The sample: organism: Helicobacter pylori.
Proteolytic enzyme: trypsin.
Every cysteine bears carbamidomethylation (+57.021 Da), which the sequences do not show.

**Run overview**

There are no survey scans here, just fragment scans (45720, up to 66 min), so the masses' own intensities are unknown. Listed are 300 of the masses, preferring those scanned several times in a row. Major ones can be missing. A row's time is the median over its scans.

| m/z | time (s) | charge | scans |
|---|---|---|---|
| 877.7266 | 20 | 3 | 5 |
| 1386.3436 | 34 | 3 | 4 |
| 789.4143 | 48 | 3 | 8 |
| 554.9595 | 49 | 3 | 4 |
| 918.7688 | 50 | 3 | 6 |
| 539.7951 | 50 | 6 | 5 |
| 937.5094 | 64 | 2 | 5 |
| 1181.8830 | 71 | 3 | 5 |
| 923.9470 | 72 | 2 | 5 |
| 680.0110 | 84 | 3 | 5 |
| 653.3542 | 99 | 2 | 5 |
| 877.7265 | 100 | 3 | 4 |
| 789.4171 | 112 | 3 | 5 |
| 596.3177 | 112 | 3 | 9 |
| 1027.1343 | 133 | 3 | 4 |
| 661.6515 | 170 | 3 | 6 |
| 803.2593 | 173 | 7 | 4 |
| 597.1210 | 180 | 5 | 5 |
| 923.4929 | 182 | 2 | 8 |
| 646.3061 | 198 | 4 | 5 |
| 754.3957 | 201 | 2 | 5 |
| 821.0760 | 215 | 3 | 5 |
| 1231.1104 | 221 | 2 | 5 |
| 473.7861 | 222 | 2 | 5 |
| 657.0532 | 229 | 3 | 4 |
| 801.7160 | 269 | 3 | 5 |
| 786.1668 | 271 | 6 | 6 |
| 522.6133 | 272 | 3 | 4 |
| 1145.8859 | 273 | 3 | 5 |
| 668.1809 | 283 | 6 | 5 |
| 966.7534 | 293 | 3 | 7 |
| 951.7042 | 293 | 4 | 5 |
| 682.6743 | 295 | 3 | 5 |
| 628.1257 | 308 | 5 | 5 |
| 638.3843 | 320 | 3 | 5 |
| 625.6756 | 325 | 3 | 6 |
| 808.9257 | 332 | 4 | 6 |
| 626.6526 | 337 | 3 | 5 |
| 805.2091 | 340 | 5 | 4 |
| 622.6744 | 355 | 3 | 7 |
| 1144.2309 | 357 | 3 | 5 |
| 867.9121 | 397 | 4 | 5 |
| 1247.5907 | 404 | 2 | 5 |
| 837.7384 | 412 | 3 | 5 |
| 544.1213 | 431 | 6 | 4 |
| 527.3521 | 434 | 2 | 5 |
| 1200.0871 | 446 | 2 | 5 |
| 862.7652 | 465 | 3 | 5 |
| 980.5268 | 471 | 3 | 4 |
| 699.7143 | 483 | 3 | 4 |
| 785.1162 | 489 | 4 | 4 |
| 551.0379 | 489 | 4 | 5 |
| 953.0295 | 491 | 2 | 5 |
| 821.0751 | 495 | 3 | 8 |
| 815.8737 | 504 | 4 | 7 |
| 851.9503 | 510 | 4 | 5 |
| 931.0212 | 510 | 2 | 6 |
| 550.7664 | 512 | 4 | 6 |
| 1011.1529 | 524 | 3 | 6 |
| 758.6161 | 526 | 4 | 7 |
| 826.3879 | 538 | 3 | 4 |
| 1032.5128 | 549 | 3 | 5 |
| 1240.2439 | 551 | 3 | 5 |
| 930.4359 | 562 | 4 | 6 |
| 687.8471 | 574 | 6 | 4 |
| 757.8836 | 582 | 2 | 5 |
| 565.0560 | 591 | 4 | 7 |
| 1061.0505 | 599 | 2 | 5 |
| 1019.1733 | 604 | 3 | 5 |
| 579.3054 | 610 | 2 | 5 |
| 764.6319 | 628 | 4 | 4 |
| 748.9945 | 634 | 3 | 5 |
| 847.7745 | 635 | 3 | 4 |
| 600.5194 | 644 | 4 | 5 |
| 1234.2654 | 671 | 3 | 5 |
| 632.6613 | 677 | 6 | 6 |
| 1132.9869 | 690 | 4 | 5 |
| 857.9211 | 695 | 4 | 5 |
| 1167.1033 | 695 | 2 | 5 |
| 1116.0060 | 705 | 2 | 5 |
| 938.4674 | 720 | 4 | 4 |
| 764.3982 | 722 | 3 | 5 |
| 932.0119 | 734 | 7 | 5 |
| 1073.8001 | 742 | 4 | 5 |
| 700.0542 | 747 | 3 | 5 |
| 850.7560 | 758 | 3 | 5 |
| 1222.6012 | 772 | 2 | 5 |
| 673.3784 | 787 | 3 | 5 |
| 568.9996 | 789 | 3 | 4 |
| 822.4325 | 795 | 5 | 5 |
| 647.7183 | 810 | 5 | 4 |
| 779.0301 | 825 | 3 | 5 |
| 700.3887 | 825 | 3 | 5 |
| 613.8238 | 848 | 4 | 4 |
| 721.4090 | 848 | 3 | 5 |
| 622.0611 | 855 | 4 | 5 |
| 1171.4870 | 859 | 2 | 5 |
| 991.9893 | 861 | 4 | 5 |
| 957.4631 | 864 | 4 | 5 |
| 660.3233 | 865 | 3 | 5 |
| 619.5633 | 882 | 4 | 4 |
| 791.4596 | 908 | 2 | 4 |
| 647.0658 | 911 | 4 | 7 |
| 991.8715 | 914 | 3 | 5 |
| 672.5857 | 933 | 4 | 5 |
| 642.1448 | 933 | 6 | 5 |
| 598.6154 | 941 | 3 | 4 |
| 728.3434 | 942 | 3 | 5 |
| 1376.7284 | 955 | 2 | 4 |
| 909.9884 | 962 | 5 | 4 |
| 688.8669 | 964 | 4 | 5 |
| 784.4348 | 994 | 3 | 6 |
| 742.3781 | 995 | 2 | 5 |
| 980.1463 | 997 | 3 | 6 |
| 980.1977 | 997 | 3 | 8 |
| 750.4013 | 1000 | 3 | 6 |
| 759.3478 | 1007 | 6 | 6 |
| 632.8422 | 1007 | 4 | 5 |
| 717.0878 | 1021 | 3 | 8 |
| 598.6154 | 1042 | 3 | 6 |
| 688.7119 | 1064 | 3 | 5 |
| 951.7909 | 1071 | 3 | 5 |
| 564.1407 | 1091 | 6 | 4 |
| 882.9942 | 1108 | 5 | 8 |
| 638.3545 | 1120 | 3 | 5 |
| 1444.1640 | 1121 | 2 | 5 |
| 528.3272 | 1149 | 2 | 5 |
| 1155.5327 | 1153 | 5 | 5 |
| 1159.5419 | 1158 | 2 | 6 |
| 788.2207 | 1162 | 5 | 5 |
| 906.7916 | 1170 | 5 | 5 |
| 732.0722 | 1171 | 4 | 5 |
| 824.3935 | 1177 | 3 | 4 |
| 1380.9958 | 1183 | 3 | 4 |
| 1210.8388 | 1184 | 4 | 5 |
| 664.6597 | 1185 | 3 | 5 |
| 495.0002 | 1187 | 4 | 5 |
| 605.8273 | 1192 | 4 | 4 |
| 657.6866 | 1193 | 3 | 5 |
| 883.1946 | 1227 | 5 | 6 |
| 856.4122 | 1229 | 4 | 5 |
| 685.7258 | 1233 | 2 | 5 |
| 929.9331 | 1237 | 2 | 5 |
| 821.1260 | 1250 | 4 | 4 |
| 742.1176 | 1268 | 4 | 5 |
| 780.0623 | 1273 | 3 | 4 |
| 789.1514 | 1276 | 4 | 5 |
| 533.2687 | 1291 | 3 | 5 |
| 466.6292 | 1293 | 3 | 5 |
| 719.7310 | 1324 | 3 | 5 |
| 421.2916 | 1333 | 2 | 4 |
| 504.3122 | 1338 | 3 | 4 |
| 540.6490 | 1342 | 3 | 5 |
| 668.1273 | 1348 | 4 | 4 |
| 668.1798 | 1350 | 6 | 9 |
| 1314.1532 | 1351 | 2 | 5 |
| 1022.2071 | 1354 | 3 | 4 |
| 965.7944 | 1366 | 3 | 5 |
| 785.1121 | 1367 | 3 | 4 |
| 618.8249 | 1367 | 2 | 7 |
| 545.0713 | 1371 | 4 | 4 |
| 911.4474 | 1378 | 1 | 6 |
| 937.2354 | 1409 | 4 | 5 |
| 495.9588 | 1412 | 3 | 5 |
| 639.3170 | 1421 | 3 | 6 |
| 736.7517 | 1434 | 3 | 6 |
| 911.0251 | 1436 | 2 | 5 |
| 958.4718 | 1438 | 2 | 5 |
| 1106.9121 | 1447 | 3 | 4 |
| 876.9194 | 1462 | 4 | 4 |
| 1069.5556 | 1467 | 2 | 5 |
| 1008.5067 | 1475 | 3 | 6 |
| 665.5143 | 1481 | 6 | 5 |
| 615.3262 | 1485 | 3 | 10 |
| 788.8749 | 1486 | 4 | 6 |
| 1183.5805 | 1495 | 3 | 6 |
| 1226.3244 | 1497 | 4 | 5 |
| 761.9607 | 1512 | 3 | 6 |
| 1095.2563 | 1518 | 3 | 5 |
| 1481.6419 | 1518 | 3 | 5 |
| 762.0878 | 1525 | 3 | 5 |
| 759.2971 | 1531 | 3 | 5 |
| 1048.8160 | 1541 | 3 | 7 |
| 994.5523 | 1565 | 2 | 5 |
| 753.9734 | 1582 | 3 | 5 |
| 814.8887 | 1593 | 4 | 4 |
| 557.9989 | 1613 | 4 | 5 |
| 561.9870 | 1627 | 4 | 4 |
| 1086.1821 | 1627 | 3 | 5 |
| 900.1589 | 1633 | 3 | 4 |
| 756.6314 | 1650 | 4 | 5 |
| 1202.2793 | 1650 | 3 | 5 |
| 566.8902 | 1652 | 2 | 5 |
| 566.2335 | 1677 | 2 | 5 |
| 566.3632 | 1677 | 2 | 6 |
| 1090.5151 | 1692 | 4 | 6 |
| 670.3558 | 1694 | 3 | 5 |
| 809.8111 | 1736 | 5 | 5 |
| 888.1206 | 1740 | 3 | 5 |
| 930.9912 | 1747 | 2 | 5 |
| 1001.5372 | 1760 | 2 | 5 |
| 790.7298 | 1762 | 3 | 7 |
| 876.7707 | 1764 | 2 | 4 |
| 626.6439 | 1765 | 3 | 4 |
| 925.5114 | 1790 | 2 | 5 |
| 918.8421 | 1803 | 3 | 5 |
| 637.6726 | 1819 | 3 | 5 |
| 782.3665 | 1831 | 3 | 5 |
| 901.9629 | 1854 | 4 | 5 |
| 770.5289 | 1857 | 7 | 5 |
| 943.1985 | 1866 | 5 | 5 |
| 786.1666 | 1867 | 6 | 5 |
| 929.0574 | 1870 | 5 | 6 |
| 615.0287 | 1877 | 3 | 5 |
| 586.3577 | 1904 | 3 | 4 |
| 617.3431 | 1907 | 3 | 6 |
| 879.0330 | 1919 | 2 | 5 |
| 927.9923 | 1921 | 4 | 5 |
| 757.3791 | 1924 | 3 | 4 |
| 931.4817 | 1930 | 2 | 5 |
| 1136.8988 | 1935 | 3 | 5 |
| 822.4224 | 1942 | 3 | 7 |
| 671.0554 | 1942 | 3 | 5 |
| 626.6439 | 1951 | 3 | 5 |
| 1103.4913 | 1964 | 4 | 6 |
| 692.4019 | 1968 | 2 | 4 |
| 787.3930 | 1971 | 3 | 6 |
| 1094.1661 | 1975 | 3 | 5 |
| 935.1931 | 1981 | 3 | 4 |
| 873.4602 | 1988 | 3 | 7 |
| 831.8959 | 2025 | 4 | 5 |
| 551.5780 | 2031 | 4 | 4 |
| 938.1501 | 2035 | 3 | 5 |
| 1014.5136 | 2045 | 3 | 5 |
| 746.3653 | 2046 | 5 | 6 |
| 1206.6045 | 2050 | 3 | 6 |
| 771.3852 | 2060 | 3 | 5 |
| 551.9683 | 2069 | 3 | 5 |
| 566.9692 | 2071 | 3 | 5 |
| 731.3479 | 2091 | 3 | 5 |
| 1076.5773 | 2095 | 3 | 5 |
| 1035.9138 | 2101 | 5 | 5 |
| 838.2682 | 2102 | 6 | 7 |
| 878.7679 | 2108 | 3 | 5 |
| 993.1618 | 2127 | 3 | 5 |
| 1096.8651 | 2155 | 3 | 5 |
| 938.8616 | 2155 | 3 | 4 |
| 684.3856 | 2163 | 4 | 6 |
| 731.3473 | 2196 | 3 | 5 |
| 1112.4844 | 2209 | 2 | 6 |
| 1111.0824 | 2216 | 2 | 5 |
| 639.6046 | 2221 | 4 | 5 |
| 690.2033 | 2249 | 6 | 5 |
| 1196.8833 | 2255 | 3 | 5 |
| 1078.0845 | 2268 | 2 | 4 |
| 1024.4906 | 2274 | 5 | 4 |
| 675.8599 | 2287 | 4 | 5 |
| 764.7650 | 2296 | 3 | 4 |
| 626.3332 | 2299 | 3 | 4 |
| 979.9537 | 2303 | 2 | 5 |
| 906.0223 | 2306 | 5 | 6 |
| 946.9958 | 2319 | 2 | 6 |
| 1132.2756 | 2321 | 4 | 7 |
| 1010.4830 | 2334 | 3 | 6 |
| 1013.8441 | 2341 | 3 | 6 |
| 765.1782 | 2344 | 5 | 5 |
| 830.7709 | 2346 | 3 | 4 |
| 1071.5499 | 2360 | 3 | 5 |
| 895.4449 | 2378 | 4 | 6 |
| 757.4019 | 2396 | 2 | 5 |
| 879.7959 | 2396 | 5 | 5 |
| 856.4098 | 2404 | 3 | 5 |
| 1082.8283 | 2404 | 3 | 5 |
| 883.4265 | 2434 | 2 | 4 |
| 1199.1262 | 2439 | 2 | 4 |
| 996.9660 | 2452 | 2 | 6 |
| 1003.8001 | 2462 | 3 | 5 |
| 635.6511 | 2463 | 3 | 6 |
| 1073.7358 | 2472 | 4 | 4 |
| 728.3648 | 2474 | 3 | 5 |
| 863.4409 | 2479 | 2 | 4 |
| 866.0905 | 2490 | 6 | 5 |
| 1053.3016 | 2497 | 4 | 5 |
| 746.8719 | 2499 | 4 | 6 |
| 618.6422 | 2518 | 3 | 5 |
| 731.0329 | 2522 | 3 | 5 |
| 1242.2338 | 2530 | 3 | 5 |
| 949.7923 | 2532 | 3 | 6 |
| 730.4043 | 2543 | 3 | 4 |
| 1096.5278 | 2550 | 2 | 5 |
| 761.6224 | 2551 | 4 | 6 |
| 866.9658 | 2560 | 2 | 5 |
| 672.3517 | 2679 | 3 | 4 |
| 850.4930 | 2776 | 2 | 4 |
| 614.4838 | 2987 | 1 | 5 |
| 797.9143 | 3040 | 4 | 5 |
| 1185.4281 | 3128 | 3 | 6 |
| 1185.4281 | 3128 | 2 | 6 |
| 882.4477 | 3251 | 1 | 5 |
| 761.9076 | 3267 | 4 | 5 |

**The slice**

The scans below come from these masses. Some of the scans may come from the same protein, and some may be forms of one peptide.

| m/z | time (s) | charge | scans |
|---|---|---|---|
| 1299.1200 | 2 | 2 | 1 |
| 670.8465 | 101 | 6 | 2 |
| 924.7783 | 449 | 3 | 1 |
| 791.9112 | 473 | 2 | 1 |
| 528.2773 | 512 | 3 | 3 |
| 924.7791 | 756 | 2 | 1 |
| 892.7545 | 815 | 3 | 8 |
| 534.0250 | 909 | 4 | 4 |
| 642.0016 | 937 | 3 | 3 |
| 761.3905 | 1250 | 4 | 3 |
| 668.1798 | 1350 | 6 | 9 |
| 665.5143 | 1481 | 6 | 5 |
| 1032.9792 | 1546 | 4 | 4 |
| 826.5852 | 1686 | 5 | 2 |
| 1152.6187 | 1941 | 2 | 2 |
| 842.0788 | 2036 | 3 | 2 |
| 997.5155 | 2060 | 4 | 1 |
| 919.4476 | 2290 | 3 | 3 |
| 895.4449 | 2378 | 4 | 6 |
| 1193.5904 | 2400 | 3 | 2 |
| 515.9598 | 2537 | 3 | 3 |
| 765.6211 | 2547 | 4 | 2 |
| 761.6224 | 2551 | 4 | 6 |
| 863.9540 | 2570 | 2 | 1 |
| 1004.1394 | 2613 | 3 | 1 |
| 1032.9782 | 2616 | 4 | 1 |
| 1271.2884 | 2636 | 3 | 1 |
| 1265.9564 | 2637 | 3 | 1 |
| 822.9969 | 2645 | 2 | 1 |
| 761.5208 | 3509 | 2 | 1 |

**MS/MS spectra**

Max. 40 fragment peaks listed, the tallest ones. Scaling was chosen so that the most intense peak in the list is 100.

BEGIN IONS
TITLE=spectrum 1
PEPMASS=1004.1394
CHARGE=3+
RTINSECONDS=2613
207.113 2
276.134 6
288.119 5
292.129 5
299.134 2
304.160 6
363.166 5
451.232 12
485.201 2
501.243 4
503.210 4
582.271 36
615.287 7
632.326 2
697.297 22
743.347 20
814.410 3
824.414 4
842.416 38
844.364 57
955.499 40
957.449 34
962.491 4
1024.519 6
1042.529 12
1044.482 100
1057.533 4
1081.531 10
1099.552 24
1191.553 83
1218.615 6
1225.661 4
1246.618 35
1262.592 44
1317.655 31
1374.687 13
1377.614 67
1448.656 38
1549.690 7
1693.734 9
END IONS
Likeliest peptide: SLYHNQVLSGFAGSTADAFSLFDMFER
Confidence: secure
From: ATP-dependent protease subunit HslV (hslV, O25253)
Interpreted peaks:
  276.134 internal GFA
  288.119 internal TAD
  292.129 internal SGF
  304.160 y2
  363.166 b6-H2O++
  451.232 y3
  501.243 b4
  582.271 y4
  615.287 b5
  697.297 y5
  743.347 b6
  824.414 b7-H2O
  842.416 b7
  844.364 y6
  955.499 b8
  957.449 y7
  1024.519 b9-H2O
  1042.529 b9
  1044.482 y8
  1081.531 b10-H2O
  1099.552 b10
  1191.553 y9
  1246.618 b11
  1262.592 y10
  1317.655 b12
  1374.687 b13
  1377.614 y11
  1448.656 y12
  1549.690 y13
  1693.734 y15

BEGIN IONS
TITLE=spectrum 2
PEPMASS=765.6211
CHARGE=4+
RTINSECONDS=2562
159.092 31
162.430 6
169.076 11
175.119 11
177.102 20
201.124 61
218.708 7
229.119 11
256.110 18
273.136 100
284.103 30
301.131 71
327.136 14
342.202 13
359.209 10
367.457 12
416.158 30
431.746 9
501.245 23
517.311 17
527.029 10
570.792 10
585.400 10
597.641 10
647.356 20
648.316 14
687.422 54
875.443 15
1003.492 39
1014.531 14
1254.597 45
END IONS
Likeliest peptide: MRIEHDFIGQM(+15.99)EISDEVYYGIQTLR
Confidence: outside chance
Alternatives: M(+15.99)RIEHDFIGQMEISDEVYYGIQTLR [outside chance]
From: Aspartate ammonia-lyase (aspA, P56149), if the peptide is right
Interpreted peaks for the leading candidate:
  175.119 y1
  201.124 b3++
  517.311 y4
  687.422 y6
Further peaks fit a co-eluting peptide: NWDILAYYNHQNIFYYR [z=3] - b2 301.131, b3 416.158, y3 501.245, y4 648.316, y6 875.443, y9 1254.597

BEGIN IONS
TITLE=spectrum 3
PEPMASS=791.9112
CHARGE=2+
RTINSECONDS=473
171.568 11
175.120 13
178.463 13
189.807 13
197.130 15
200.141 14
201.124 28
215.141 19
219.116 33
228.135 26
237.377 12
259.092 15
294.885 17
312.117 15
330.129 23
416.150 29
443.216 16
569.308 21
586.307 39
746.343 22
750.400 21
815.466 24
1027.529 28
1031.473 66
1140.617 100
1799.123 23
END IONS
Likeliest peptide: EEAILFAWEFVTK
Confidence: probable
From: Alanine--tRNA ligase (alaS, P56452)
Interpreted peaks:
  259.092 b2
  312.117 b3-H2O
  330.129 b3
  443.216 b4
  1027.529 y8
  1140.617 y9

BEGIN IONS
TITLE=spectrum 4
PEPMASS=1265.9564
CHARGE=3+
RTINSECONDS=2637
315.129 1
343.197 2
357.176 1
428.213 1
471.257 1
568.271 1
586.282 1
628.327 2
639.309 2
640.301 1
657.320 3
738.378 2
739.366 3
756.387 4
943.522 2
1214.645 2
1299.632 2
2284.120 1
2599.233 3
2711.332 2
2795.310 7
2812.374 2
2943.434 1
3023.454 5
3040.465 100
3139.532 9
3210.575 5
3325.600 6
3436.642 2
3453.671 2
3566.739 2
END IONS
Likeliest peptide: TQLQDAVPMTLGQEFETYALMVDRDIEQVLDAR
Confidence: probable
From: Aspartate ammonia-lyase (aspA, P56149)
Interpreted peaks:
  315.129 internal QDA
  343.197 b3
  357.176 internal LQD
  428.213 internal LQDA
  471.257 b4
  568.271 b5-H2O
  586.282 b5
  639.309 b6-H2O
  657.320 b6
  738.378 b7-H2O
  739.366 b7-NH3
  756.387 b7
  943.522 y8
  1214.645 y10
  1299.632 y22++
  2284.120 y19
  2711.332 y23
  2812.374 y24
  2943.434 y25
  3023.454 y26-NH3
  3040.465 y26
  3139.532 y27
  3210.575 y28
  3325.600 y29
  3436.642 y30-NH3
  3453.671 y30
  3566.739 y31

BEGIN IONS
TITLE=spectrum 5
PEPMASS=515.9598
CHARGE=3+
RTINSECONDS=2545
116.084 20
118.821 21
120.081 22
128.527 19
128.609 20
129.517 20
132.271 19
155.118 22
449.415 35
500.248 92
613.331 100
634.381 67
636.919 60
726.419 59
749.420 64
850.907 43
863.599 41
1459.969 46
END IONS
Likeliest peptide: ERVDILADGAVFIK
Confidence: probable
From: ATP synthase epsilon chain (atpC, P56084)
Interpreted peaks:
  120.081 Imm-F
  500.248 b4
  613.331 b5
  726.419 b6
  749.420 y7

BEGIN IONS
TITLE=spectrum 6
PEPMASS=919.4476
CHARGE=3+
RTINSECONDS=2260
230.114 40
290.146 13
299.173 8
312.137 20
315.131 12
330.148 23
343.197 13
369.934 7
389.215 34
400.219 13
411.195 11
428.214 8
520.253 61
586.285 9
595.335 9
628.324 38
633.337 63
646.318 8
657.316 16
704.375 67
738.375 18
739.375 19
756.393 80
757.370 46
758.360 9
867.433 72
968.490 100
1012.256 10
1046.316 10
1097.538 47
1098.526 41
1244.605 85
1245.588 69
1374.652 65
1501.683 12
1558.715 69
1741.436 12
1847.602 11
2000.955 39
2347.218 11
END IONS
Compared with scan 4, the neutral mass is about 1039.53 Da lighter. Recurring here: scan 4's b3, b5, b6 and b7. Shifted by that mass: that scan's y19 to 1244.605 (y10 here), y26 to 2000.955 (y17 here).
Likeliest peptide: TQLQDAVPMTLGQEFETYALMVDR
Confidence: secure
From: Aspartate ammonia-lyase (aspA, P56149)
Interpreted peaks:
  230.114 b2
  290.146 y2
  299.173 internal LGQ
  312.137 internal PMT-H2O
  315.131 internal QDA
  330.148 internal PMT
  343.197 b3
  389.215 y3
  400.219 internal TLGQ
  428.214 internal LQDA
  520.253 y4
  586.285 b5
  633.337 y5
  657.316 b6
  704.375 y6
  738.375 b7-H2O
  739.375 b7-NH3
  756.393 b7
  867.433 y7
  968.490 y8
  1097.538 y9
  1244.605 y10
  1501.683 y12
  1558.715 y13
  2000.955 y17

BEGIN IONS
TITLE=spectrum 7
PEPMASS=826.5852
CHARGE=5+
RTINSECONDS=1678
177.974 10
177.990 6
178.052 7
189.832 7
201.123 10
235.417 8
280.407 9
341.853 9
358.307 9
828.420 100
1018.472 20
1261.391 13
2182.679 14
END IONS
Likeliest peptide: YHDQFIVDMIQGGAGTSTNMNMNEVIANLALEYM(+15.99)GHK
Confidence: outside chance
Alternatives: YHDQFIVDMIQGGAGTSTNM(+15.99)NMNEVIANLALEYMGHK [outside chance]; YHDQFIVDMIQGGAGTSTNMNM(+15.99)NEVIANLALEYMGHK [outside chance]; YHDQFIVDM(+15.99)IQGGAGTSTNMNMNEVIANLALEYMGHK [outside chance]
From: a variant or close relative of Aspartate ammonia-lyase (aspA, P56149), if the peptide is right
Interpreted peaks for the leading candidate:
  1018.472 b8

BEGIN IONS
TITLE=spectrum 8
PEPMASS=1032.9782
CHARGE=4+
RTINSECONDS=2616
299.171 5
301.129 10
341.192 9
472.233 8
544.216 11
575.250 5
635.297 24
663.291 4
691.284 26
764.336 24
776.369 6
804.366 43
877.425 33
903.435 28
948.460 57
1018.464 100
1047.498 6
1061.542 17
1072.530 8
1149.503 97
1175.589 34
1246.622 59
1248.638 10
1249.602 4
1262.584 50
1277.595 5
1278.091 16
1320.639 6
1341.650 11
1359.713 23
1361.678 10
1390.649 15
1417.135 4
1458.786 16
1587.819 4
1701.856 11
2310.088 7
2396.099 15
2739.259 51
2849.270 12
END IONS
Likeliest peptide: YHDQFIVDMIQGGAGTSTNM(+15.99)NMNEVIANLALEYMGHK
Confidence: uncertain
Alternatives: YHDQFIVDMIQGGAGTSTNMNM(+15.99)NEVIANLALEYMGHK [uncertain]
From: a variant or close relative of Aspartate ammonia-lyase (aspA, P56149)
Interpreted peaks for the leading candidate:
  299.171 internal IQG
  301.129 b2
  341.192 y3
  472.233 y4
  544.216 b4
  575.250 b9++
  635.297 y5
  663.291 a5
  691.284 b5
  764.336 y6
  776.369 a6
  804.366 b6
  877.425 y7
  903.435 b7
  948.460 y8
  1018.464 b8
  1047.498 y18++
  1061.542 y9
  1149.503 b9
  1175.589 y10
  1246.622 y11
  1262.584 b10
  1277.595 y23++
  1278.091 y23++ isotope
  1359.713 y12
  1390.649 b11
  1458.786 y13
  1587.819 y14
  1701.856 y15
  2396.099 y21
  2739.259 y26
  2849.270 y27-H2O

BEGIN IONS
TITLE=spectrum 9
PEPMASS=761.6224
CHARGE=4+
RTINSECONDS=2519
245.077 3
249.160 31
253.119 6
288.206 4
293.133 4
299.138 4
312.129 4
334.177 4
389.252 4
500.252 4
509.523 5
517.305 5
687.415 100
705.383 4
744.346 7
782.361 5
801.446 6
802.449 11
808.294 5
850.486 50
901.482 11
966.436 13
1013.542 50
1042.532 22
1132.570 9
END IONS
Likeliest peptide: MRIEHDFIGQMEISDEVYYGIQTLR
Confidence: probable
From: Aspartate ammonia-lyase (aspA, P56149)
Interpreted peaks:
  245.077 internal DE
  288.206 y2
  334.177 b5++
  389.252 y3
  517.305 y4
  687.415 y6
  744.346 b12++
  782.361 b6
  850.486 y7
  966.436 b16++
  1013.542 y8
  1042.532 b8

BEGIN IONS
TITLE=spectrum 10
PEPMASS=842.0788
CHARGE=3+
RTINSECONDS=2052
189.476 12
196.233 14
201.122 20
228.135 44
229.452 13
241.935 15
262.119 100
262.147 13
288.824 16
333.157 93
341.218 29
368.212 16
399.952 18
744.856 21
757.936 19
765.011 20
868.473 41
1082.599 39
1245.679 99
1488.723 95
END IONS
Likeliest peptide: FNAFLENLSPLDLENFFNHSR
Confidence: uncertain
From: DEAD/DEAH box helicase (F7218_03320, A0A7K1NZQ9), if the peptide is right
Interpreted peaks:
  201.122 internal LS
  228.135 internal NL
  262.119 b2
  262.147 y2
  333.157 b3
  744.856 y12++
  1488.723 y12

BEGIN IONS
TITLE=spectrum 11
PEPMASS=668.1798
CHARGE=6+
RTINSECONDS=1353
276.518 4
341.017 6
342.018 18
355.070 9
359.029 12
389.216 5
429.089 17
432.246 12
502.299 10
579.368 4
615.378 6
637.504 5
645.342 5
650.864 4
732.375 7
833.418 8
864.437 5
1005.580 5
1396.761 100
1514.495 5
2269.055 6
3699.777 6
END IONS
Likeliest peptide: M(+15.99)EQNHQNLQSQFFIEHILQILPHRYPMLLVDR
Confidence: uncertain
From: a variant or close relative of 3-hydroxyacyl-[acyl-carrier-protein] dehydratase FabZ (fabZ, O25928), if the peptide is right
Interpreted peaks:
  389.216 y3
  502.299 y4
  615.378 y5
  1396.761 y11

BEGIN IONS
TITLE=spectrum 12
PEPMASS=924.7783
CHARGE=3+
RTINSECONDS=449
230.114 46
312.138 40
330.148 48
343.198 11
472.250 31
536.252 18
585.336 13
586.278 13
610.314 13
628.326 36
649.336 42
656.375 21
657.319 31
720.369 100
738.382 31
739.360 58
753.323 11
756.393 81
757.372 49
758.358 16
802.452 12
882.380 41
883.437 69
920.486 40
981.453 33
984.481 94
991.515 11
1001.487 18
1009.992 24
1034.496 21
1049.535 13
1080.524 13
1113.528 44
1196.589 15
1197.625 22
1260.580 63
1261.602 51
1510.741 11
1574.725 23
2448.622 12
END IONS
Compared with scan 6, this peptide measures about 15.99 Da heavier. The peaks in common include that scan's b2, b3, b5, b6 and b7. Shifted by that mass: that scan's y4 to 536.252, y5 to 649.336, y6 to 720.369, y7 to 883.437, y9 to 1113.528.
Likeliest peptide: TQLQDAVPMTLGQEFETYALM(+15.99)VDR
Confidence: secure
From: Aspartate ammonia-lyase (aspA, P56149)
Interpreted peaks:
  230.114 b2
  312.138 internal PMT-H2O
  330.148 internal PMT
  343.198 b3
  472.250 y4-CH4SO
  536.252 y4
  585.336 y5-CH4SO
  586.278 b5
  649.336 y5
  656.375 y6-CH4SO
  657.319 b6
  720.369 y6
  738.382 b7-H2O
  739.360 b7-NH3
  756.393 b7
  883.437 y7
  920.486 y8-CH4SO
  984.481 b9
  1049.535 y9-CH4SO
  1113.528 y9
  1196.589 y10-CH4SO
  1260.580 y10
  1574.725 y13

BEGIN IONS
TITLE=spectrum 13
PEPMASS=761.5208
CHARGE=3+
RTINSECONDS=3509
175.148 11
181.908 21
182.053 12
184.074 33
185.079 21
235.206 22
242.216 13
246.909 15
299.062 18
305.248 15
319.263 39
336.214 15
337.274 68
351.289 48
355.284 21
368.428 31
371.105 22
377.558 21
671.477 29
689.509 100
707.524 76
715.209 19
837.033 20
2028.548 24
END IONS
Likeliest peptide: no reliable match

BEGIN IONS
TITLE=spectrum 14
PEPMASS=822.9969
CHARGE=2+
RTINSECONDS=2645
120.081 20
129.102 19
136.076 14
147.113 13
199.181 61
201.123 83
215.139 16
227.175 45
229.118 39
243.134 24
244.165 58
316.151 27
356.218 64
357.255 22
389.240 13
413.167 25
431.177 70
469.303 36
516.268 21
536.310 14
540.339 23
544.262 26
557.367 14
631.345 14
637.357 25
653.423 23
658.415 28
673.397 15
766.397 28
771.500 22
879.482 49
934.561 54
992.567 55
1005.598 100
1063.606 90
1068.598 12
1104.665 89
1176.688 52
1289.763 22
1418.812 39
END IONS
Likeliest peptide: LLELLALLETFIEK
Confidence: secure
From: DUF2018 family protein (BIZ48_00620, A0A1Q9JB95)
Interpreted peaks:
  120.081 Imm-F
  129.102 y1-H2O
  147.113 y1
  199.181 a2
  215.139 internal LE-CO
  227.175 b2
  243.134 internal LE
  356.218 b3
  389.240 y3
  469.303 b4
  536.310 y4
  637.357 y5
  653.423 b6
  766.397 y6
  879.482 y7
  992.567 y8
  1063.606 y9
  1176.688 y10
  1289.763 y11
  1418.812 y12

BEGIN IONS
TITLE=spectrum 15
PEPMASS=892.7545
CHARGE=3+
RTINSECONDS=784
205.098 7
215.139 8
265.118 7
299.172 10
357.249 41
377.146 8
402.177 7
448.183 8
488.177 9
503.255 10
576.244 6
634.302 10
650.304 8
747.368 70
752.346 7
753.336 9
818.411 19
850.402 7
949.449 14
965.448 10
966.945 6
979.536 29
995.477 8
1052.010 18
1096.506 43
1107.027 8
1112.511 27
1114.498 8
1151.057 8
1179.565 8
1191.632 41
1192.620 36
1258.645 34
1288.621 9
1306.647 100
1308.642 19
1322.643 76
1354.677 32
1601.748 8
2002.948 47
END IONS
Likeliest peptide: NGFGAQVALSMMDYPDFGFRDPLK
Confidence: probable
From: Flagellar assembly factor FliW 1 (fliW1, O25769)
Interpreted peaks:
  299.172 internal AQV
  357.249 y3
  979.536 y8
  1107.027 y19-NH3++
  1151.057 y20++
  1179.565 y21++
  1354.677 y11
  2002.948 y17
Further peaks fit a co-eluting peptide: ITNEM(+15.99)FIQM(+15.99)TQPIFDSLMNVDR [z=3] - b2 215.139, y4 503.255, y5 634.302, y9 1096.506, y11 1306.647

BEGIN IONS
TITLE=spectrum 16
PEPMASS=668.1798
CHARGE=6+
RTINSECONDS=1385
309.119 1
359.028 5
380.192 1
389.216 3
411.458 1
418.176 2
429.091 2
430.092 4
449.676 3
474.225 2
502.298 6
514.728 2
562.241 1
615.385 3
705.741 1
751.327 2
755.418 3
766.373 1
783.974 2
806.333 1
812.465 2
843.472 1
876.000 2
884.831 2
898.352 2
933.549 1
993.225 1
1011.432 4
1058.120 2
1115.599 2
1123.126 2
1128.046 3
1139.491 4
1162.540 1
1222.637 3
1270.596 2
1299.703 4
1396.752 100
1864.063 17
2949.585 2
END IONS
Likeliest peptide: M(+15.99)EQNHQNLQSQFFIEHILQILPHRYPMLLVDR
Confidence: probable
From: a variant or close relative of 3-hydroxyacyl-[acyl-carrier-protein] dehydratase FabZ (fabZ, O25928)
Interpreted peaks:
  380.192 internal IEH
  389.216 y3
  449.676 b7++
  502.298 y4
  615.385 y5
  751.327 b12++
  755.418 y12++
  843.472 y7
  876.000 y14++
  898.352 b7
  1011.432 b8
  1139.491 b9
  1299.703 y10
  1396.752 y11
  1864.063 y15

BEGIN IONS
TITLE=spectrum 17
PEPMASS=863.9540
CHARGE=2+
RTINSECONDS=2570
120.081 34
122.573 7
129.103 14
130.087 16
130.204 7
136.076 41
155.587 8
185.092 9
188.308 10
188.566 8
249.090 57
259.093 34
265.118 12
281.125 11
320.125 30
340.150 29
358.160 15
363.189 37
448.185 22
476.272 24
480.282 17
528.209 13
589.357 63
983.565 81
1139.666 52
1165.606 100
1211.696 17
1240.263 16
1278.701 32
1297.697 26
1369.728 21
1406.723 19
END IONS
Likeliest peptide: EEVASAGVFAATIFVSK isolated at M+1
Confidence: favoured
From: a variant or close relative of Ribonuclease J (rnj, P56185), if the peptide is right
Interpreted peaks:
  120.081 Imm-F
  129.103 y1-H2O
  130.087 y1-NH3
  259.093 b2
  340.150 b3-H2O
  358.160 b3
  480.282 y4
  983.565 y9
  1139.666 y11
  1297.697 y13

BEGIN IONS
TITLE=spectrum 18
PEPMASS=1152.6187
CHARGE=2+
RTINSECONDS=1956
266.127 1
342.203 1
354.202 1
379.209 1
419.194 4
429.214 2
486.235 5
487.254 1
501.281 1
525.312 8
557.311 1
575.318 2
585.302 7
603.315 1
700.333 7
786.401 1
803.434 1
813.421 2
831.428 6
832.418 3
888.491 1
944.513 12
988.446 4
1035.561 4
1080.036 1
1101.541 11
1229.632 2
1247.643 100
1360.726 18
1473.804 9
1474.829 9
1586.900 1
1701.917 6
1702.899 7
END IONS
Likeliest peptide: EGLFGVDILIPDFSYLHQIK
Confidence: probable
From: Ribonuclease J (rnj, P56185)
Interpreted peaks:
  266.127 internal HQ
  342.203 internal DIL
  379.209 internal LHQ
  419.194 internal FGVD
  429.214 b4-H2O
  486.235 b5-H2O
  525.312 y4
  575.318 a6
  585.302 b6-H2O
  603.315 b6
  700.333 b7-H2O
  803.434 a8
  813.421 b8-H2O
  831.428 b8
  888.491 y7
  944.513 b9
  1035.561 y8
  1229.632 y10-H2O
  1247.643 y10
  1360.726 y11
  1473.804 y12
  1586.900 y13
  1701.917 y14

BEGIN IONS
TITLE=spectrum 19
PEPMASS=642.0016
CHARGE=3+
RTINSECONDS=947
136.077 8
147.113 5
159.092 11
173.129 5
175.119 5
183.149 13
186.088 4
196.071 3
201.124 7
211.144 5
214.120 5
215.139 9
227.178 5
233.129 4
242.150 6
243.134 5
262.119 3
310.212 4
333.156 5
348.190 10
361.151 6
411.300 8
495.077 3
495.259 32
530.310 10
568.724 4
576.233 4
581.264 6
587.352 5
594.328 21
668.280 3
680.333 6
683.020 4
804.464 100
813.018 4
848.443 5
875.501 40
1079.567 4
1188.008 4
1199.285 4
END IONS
Likeliest peptide: LEDSMVNFLAPLVFNSK
Confidence: secure
From: Flagellar assembly factor FliW 1 (fliW1, O25769)
Interpreted peaks:
  147.113 y1
  183.149 internal PL-CO
  211.144 internal PL
  214.120 internal VN
  215.139 a2
  243.134 b2
  262.119 internal NF
  310.212 internal PLV
  348.190 y3
  495.259 y4
  576.233 b5
  594.328 y5
  804.464 y7
  875.501 y8

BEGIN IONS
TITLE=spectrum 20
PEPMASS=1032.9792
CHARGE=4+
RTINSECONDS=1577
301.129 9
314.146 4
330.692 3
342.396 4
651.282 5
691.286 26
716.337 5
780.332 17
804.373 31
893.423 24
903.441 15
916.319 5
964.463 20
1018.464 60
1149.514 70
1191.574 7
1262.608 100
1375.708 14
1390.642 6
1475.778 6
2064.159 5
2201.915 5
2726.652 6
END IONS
Likeliest peptide: YHDQFIVDMIQGGAGTSTNMNMNEVIANLALEYM(+15.99)GHK
Confidence: probable
From: a variant or close relative of Aspartate ammonia-lyase (aspA, P56149)
Interpreted peaks:
  301.129 b2
  314.146 internal QGGA
  651.282 y5
  691.286 b5
  716.337 y6-CH4SO
  780.332 y6
  804.373 b6
  893.423 y7
  903.441 b7
  964.463 y8
  1018.464 b8
  1149.514 b9
  1191.574 y10
  1262.608 b10
  1375.708 y12
  1390.642 b11

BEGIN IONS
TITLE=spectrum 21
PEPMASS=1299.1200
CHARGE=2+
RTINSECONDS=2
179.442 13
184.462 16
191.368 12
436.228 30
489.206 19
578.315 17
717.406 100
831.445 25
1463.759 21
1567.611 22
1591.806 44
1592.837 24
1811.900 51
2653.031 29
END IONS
Likeliest peptide: GSQSFMFGYGAGTDVLFNPAIFNR isolated at M+1
Confidence: probable
From: Uncharacterized protein (BIZ48_00040, A0A086RS75)
Interpreted peaks:
  436.228 y3
  489.206 b5-H2O
  717.406 y6
  831.445 y7
  1463.759 y13
  1591.806 y15
  1811.900 y17

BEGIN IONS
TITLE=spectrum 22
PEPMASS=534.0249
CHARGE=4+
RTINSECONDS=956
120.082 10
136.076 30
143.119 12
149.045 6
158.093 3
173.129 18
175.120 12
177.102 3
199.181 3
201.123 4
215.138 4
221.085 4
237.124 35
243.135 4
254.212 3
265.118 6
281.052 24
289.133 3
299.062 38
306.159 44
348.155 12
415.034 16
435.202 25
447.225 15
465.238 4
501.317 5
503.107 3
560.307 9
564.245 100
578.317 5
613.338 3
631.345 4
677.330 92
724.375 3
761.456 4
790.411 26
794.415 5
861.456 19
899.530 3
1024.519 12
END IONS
Likeliest peptide: no confident match
Several fragments fit a peptide of similar m/z: TYTVIYALIEEMR [z=3] - y1 175.120, b2 265.118, y2 306.159, y3 435.202, b4 465.238, y4 564.245, b5 578.317, y5 677.330, y6 790.411, y7 861.456, y8 1024.519

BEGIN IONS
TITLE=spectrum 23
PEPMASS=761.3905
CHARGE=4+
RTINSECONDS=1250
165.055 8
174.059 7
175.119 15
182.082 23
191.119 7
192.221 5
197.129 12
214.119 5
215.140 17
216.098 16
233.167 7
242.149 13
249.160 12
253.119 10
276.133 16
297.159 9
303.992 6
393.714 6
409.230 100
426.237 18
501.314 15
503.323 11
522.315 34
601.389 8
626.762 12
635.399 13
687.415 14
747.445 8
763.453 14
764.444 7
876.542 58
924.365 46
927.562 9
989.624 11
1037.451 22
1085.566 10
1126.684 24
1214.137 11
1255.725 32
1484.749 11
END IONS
Likeliest peptide: (+42.01)-MEQNHQNLQSQFFIEHILQILPHR
Confidence: secure
From: a variant or close relative of 3-hydroxyacyl-[acyl-carrier-protein] dehydratase FabZ (fabZ, O25928)
Interpreted peaks:
  174.059 b1
  175.119 y1
  216.098 internal QS
  242.149 internal LQ
  276.133 internal QF
  409.230 y3
  522.315 y4
  635.399 y5
  763.453 y6
  876.542 y7
  924.365 b7
  989.624 y8
  1037.451 b8
  1126.684 y9
  1255.725 y10

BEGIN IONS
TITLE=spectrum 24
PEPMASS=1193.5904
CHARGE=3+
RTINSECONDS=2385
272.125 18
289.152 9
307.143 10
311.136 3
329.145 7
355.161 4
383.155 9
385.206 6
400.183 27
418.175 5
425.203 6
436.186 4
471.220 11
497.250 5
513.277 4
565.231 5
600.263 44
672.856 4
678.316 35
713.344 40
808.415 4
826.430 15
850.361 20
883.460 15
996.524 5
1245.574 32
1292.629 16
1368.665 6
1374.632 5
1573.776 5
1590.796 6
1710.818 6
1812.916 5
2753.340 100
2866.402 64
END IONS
Likeliest peptide: AEAQAEILGLAQQVANNFHSIQGPIQGDLEECK
Confidence: secure
From: SabA family sialic acid-binding adhesin (RGC63_07145, A0AAW9KWM8)
Interpreted peaks:
  272.125 b3
  307.143 y2
  311.136 internal EAQ-H2O
  329.145 internal EAQ
  383.155 b4-NH3
  400.183 b4
  418.175 y3-H2O
  436.186 y3
  471.220 b5
  565.231 y4
  600.263 b6
  678.316 y5
  713.344 b7
  808.415 b8-H2O
  826.430 b8
  850.361 y7
  883.460 b9
  996.524 b10
  1245.574 y11
  1368.665 y25-NH3++
  1573.776 y14
  1590.796 b16-NH3
  1710.818 y15
  2753.340 y25
  2866.402 y26

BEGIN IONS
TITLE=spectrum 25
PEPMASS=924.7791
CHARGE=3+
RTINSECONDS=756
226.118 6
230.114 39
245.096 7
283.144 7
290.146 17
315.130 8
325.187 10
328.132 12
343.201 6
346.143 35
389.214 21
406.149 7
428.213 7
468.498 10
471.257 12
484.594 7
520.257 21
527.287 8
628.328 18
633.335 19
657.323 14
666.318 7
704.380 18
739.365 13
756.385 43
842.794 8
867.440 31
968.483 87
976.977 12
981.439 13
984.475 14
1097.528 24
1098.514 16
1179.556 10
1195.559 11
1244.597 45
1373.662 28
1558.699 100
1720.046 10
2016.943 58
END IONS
Same precursor as scan 12, but 5 min later. A modification may sit on another residue here, which would move the fragments between the two sites. Recurring here: that scan's b2, b3, b6 and b7.
Likeliest peptide: TQLQDAVPM(+15.99)TLGQEFETYALMVDR
Confidence: secure
From: Aspartate ammonia-lyase (aspA, P56149)
Interpreted peaks:
  230.114 b2
  245.096 internal PM(+15.99)
  290.146 y2
  315.130 internal QDA
  325.187 b3-H2O
  328.132 internal PM(+15.99)T-H2O
  343.201 b3
  346.143 internal PM(+15.99)T
  389.214 y3
  428.213 internal LQDA
  471.257 b4
  520.257 y4
  633.335 y5
  657.323 b6
  704.380 y6
  739.365 b7-NH3
  756.385 b7
  867.440 y7
  968.483 y8
  1097.528 y9
  1244.597 y10
  1373.662 y11
  1558.699 y13
  2016.943 y17

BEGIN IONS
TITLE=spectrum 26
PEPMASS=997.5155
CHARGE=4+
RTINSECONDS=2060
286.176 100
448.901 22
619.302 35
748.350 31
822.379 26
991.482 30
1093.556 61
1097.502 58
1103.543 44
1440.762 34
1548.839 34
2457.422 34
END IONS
Likeliest peptide: SVVLPGVEGEFGVLYGHSNM(+15.99)ITLLQAGVIEIETENQK
Confidence: uncertain
From: ATP synthase epsilon chain (atpC, P56084), if the peptide is right
Interpreted peaks:
  286.176 b3
  619.302 y5
  748.350 y6
  1103.543 y9

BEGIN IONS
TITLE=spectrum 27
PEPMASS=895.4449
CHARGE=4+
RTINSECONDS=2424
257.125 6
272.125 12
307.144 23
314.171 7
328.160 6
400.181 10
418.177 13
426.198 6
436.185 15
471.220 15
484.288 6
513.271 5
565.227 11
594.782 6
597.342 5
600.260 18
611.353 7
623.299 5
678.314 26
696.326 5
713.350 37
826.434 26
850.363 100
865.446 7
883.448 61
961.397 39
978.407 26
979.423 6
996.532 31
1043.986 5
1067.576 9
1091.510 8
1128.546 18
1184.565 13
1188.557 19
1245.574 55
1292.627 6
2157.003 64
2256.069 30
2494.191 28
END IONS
The same neutral mass as scan 24, at another charge. Shared peaks include scan 24's b9, b10, y2, y3, y4, y5, y7 and y11.
Likeliest peptide: AEAQAEILGLAQQVANNFHSIQGPIQGDLEECK
Confidence: secure
From: SabA family sialic acid-binding adhesin (RGC63_07145, A0AAW9KWM8)
Interpreted peaks:
  257.125 internal QQ
  272.125 b3
  307.144 y2
  314.171 internal AEI
  328.160 internal AQQ
  400.181 b4
  418.177 y3-H2O
  436.185 y3
  471.220 b5
  565.227 y4
  594.782 y10++
  600.260 b6
  623.299 y11++
  678.314 y5
  696.326 b7-NH3
  713.350 b7
  826.434 b8
  850.363 y7
  865.446 b9-H2O
  883.448 b9
  961.397 y8-NH3
  978.407 y8
  996.532 b10
  1067.576 b11
  1091.510 y9
  1128.546 y20++
  1188.557 y10
  1245.574 y11
  2157.003 y19
  2256.069 y20
  2494.191 y22-H2O

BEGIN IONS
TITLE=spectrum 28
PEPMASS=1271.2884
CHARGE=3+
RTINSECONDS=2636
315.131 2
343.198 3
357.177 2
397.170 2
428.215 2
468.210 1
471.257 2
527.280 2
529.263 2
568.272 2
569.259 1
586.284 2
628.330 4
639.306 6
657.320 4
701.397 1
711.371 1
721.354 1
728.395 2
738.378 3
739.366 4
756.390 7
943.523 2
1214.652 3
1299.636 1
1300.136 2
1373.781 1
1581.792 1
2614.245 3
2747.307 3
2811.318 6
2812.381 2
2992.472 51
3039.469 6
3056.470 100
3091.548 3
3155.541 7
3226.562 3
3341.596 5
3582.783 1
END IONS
Relative to scan 4, the neutral mass is about 16.00 Da heavier. The peaks in common include that scan's b4, b5, b6, b7, y8, y10, y22++ and y24. Shifted by that mass: scan 4's y26 to 3056.470, y27 to 3155.541, y28 to 3226.562, y29 to 3341.596.
Likeliest peptide: TQLQDAVPM(+15.99)TLGQEFETYALMVDRDIEQVLDAR
Confidence: uncertain
Alternatives: TQLQDAVPMTLGQEFETYALM(+15.99)VDRDIEQVLDAR [outside chance]
From: Aspartate ammonia-lyase (aspA, P56149)
Interpreted peaks for the leading candidate:
  315.131 internal QDA
  343.198 b3
  357.177 internal LQD
  428.215 internal LQDA
  471.257 b4
  568.272 b5-H2O
  569.259 b5-NH3
  586.284 b5
  639.306 b6-H2O
  657.320 b6
  701.397 y6
  728.395 a7
  738.378 b7-H2O
  739.366 b7-NH3
  756.390 b7
  943.523 y8
  1214.652 y10
  1299.636 y22++
  1300.136 y22++ isotope
  2812.381 y24
  2992.472 y26-CH4SO
  3039.469 y26-NH3
  3056.470 y26
  3091.548 y27-CH4SO
  3155.541 y27
  3226.562 y28
  3341.596 y29

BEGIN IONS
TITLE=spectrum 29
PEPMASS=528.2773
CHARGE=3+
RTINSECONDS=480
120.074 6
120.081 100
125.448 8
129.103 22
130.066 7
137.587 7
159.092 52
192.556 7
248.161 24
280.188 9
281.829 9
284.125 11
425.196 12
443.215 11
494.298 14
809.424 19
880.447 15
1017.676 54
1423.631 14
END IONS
Likeliest peptide: EEAILFAWEFVTK
Confidence: probable
From: Alanine--tRNA ligase (alaS, P56452)
Interpreted peaks:
  120.081 Imm-F
  129.103 y1-H2O
  159.092 Imm-W
  248.161 y2
  443.215 b4
  494.298 y4
  809.424 y6

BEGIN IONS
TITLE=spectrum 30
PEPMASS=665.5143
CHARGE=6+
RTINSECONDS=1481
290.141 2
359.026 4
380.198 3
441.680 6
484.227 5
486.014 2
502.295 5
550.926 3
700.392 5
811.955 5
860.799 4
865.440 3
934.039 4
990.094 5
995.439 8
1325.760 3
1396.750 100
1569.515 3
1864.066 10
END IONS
Compared with scan 16, the neutral mass is about 15.99 Da lighter. Recurring here: scan 16's y4, y11 and y15. Shifted by that mass, divided by the ion's charge: scan 16's b7++ to 441.680, b8 to 995.439.
Likeliest peptide: MEQNHQNLQSQFFIEHILQILPHRYPMLLVDR
Confidence: probable
From: a variant or close relative of 3-hydroxyacyl-[acyl-carrier-protein] dehydratase FabZ (fabZ, O25928)
Interpreted peaks:
  290.141 y2
  441.680 b7++
  502.295 y4
  811.955 y13++
  995.439 b8
  1325.760 y21++
  1396.750 y11
  1864.066 y15

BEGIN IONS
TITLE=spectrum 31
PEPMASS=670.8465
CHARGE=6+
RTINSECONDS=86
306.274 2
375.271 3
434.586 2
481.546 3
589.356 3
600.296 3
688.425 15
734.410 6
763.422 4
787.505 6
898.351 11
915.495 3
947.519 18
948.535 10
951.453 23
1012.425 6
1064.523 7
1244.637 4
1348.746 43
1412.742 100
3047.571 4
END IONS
Compared with scan 16, this peptide measures about 16.00 Da heavier. Shared peaks include scan 16's b7. Moved by the same mass, divided by the ion's charge: that scan's y11 to 1412.742, y12++ to 763.422.
Likeliest peptide: M(+15.99)EQNHQNLQSQFFIEHILQILPHRYPM(+15.99)LLVDR
Confidence: uncertain
From: a variant or close relative of 3-hydroxyacyl-[acyl-carrier-protein] dehydratase FabZ (fabZ, O25928), if the peptide is right
Interpreted peaks:
  763.422 y12++
  898.351 b7
  1348.746 y11-CH4SO
  1412.742 y11

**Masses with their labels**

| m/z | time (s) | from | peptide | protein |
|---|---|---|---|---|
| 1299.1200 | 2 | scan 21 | GSQSFMFGYGAGTDVLFNPAIFNR isolated at M+1 | Uncharacterized protein (A0A086RS75) |
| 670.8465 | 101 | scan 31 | M(+15.99)EQNHQNLQSQFFIEHILQILPHRYPM(+15.99)LLVDR (uncertain) | a variant or close relative of fabZ, if the peptide is right |
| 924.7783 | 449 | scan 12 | TQLQDAVPMTLGQEFETYALM(+15.99)VDR | aspA |
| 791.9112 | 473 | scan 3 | EEAILFAWEFVTK | alaS |
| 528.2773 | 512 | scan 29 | EEAILFAWEFVTK | alaS |
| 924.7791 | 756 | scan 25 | TQLQDAVPM(+15.99)TLGQEFETYALMVDR | aspA |
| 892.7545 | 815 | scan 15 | NGFGAQVALSMMDYPDFGFRDPLK | fliW1 |
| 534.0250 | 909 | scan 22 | unknown | - |
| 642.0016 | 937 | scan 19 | LEDSMVNFLAPLVFNSK | fliW1 |
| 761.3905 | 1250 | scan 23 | (+42.01)-MEQNHQNLQSQFFIEHILQILPHR | a variant or close relative of fabZ |
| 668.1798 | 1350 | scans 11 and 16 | M(+15.99)EQNHQNLQSQFFIEHILQILPHRYPMLLVDR | a variant or close relative of fabZ |
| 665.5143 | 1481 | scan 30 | MEQNHQNLQSQFFIEHILQILPHRYPMLLVDR | a variant or close relative of fabZ |
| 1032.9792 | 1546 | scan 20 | YHDQFIVDMIQGGAGTSTNMNMNEVIANLALEYM(+15.99)GHK | a variant or close relative of aspA |
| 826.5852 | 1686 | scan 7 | YHDQFIVDMIQGGAGTSTNMNMNEVIANLALEYM(+15.99)GHK (only a guess) | a variant or close relative of aspA, if the peptide is right |
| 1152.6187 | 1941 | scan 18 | EGLFGVDILIPDFSYLHQIK | rnj |
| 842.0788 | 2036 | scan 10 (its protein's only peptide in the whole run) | FNAFLENLSPLDLENFFNHSR (uncertain) | DEAD/DEAH box helicase (A0A7K1NZQ9), if the peptide is right (rests on one peptide) |
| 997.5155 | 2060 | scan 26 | SVVLPGVEGEFGVLYGHSNM(+15.99)ITLLQAGVIEIETENQK (uncertain) | atpC, if the peptide is right |
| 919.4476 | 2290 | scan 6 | TQLQDAVPMTLGQEFETYALMVDR | aspA |
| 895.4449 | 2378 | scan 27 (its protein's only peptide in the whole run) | AEAQAEILGLAQQVANNFHSIQGPIQGDLEECK | SabA family sialic acid-binding adhesin (A0AAW9KWM8) (rests on one peptide) |
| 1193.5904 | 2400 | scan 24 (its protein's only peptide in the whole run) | AEAQAEILGLAQQVANNFHSIQGPIQGDLEECK | SabA family sialic acid-binding adhesin (A0AAW9KWM8) (rests on one peptide) |
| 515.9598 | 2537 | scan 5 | ERVDILADGAVFIK | atpC |
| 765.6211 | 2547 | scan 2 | MRIEHDFIGQM(+15.99)EISDEVYYGIQTLR (only a guess) | aspA, if the peptide is right |
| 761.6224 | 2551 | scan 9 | MRIEHDFIGQMEISDEVYYGIQTLR | aspA |
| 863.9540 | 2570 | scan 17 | EEVASAGVFAATIFVSK isolated at M+1 (uncertain) | a variant or close relative of rnj, if the peptide is right |
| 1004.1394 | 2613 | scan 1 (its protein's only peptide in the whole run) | SLYHNQVLSGFAGSTADAFSLFDMFER | hslV (rests on one peptide) |
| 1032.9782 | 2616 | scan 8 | YHDQFIVDMIQGGAGTSTNM(+15.99)NMNEVIANLALEYMGHK (site uncertain) | a variant or close relative of aspA |
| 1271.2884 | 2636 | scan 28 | TQLQDAVPM(+15.99)TLGQEFETYALMVDRDIEQVLDAR (site uncertain) | aspA |
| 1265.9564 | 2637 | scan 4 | TQLQDAVPMTLGQEFETYALMVDRDIEQVLDAR | aspA |
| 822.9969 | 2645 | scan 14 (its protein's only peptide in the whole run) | LLELLALLETFIEK | DUF2018 family protein (A0A1Q9JB95) (rests on one peptide) |
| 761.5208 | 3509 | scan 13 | unknown | - |

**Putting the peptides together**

- Scans 4, 6, 8, 9, 12, 20, 25 and 28: 4 peptides of Aspartate ammonia-lyase (aspA, P56149) or of its close relatives. Scans 2 and 7 may belong here too.
- Scans 15 and 19: 2 peptides of Flagellar assembly factor FliW 1 (fliW1, O25769). These scans cover residues 85-125 of its 135 residues.
- Scans 16, 23 and 30: 2 peptides of 3-hydroxyacyl-[acyl-carrier-protein] dehydratase FabZ (fabZ, O25928) or of its close relatives. Scans 11 and 31 may belong here too.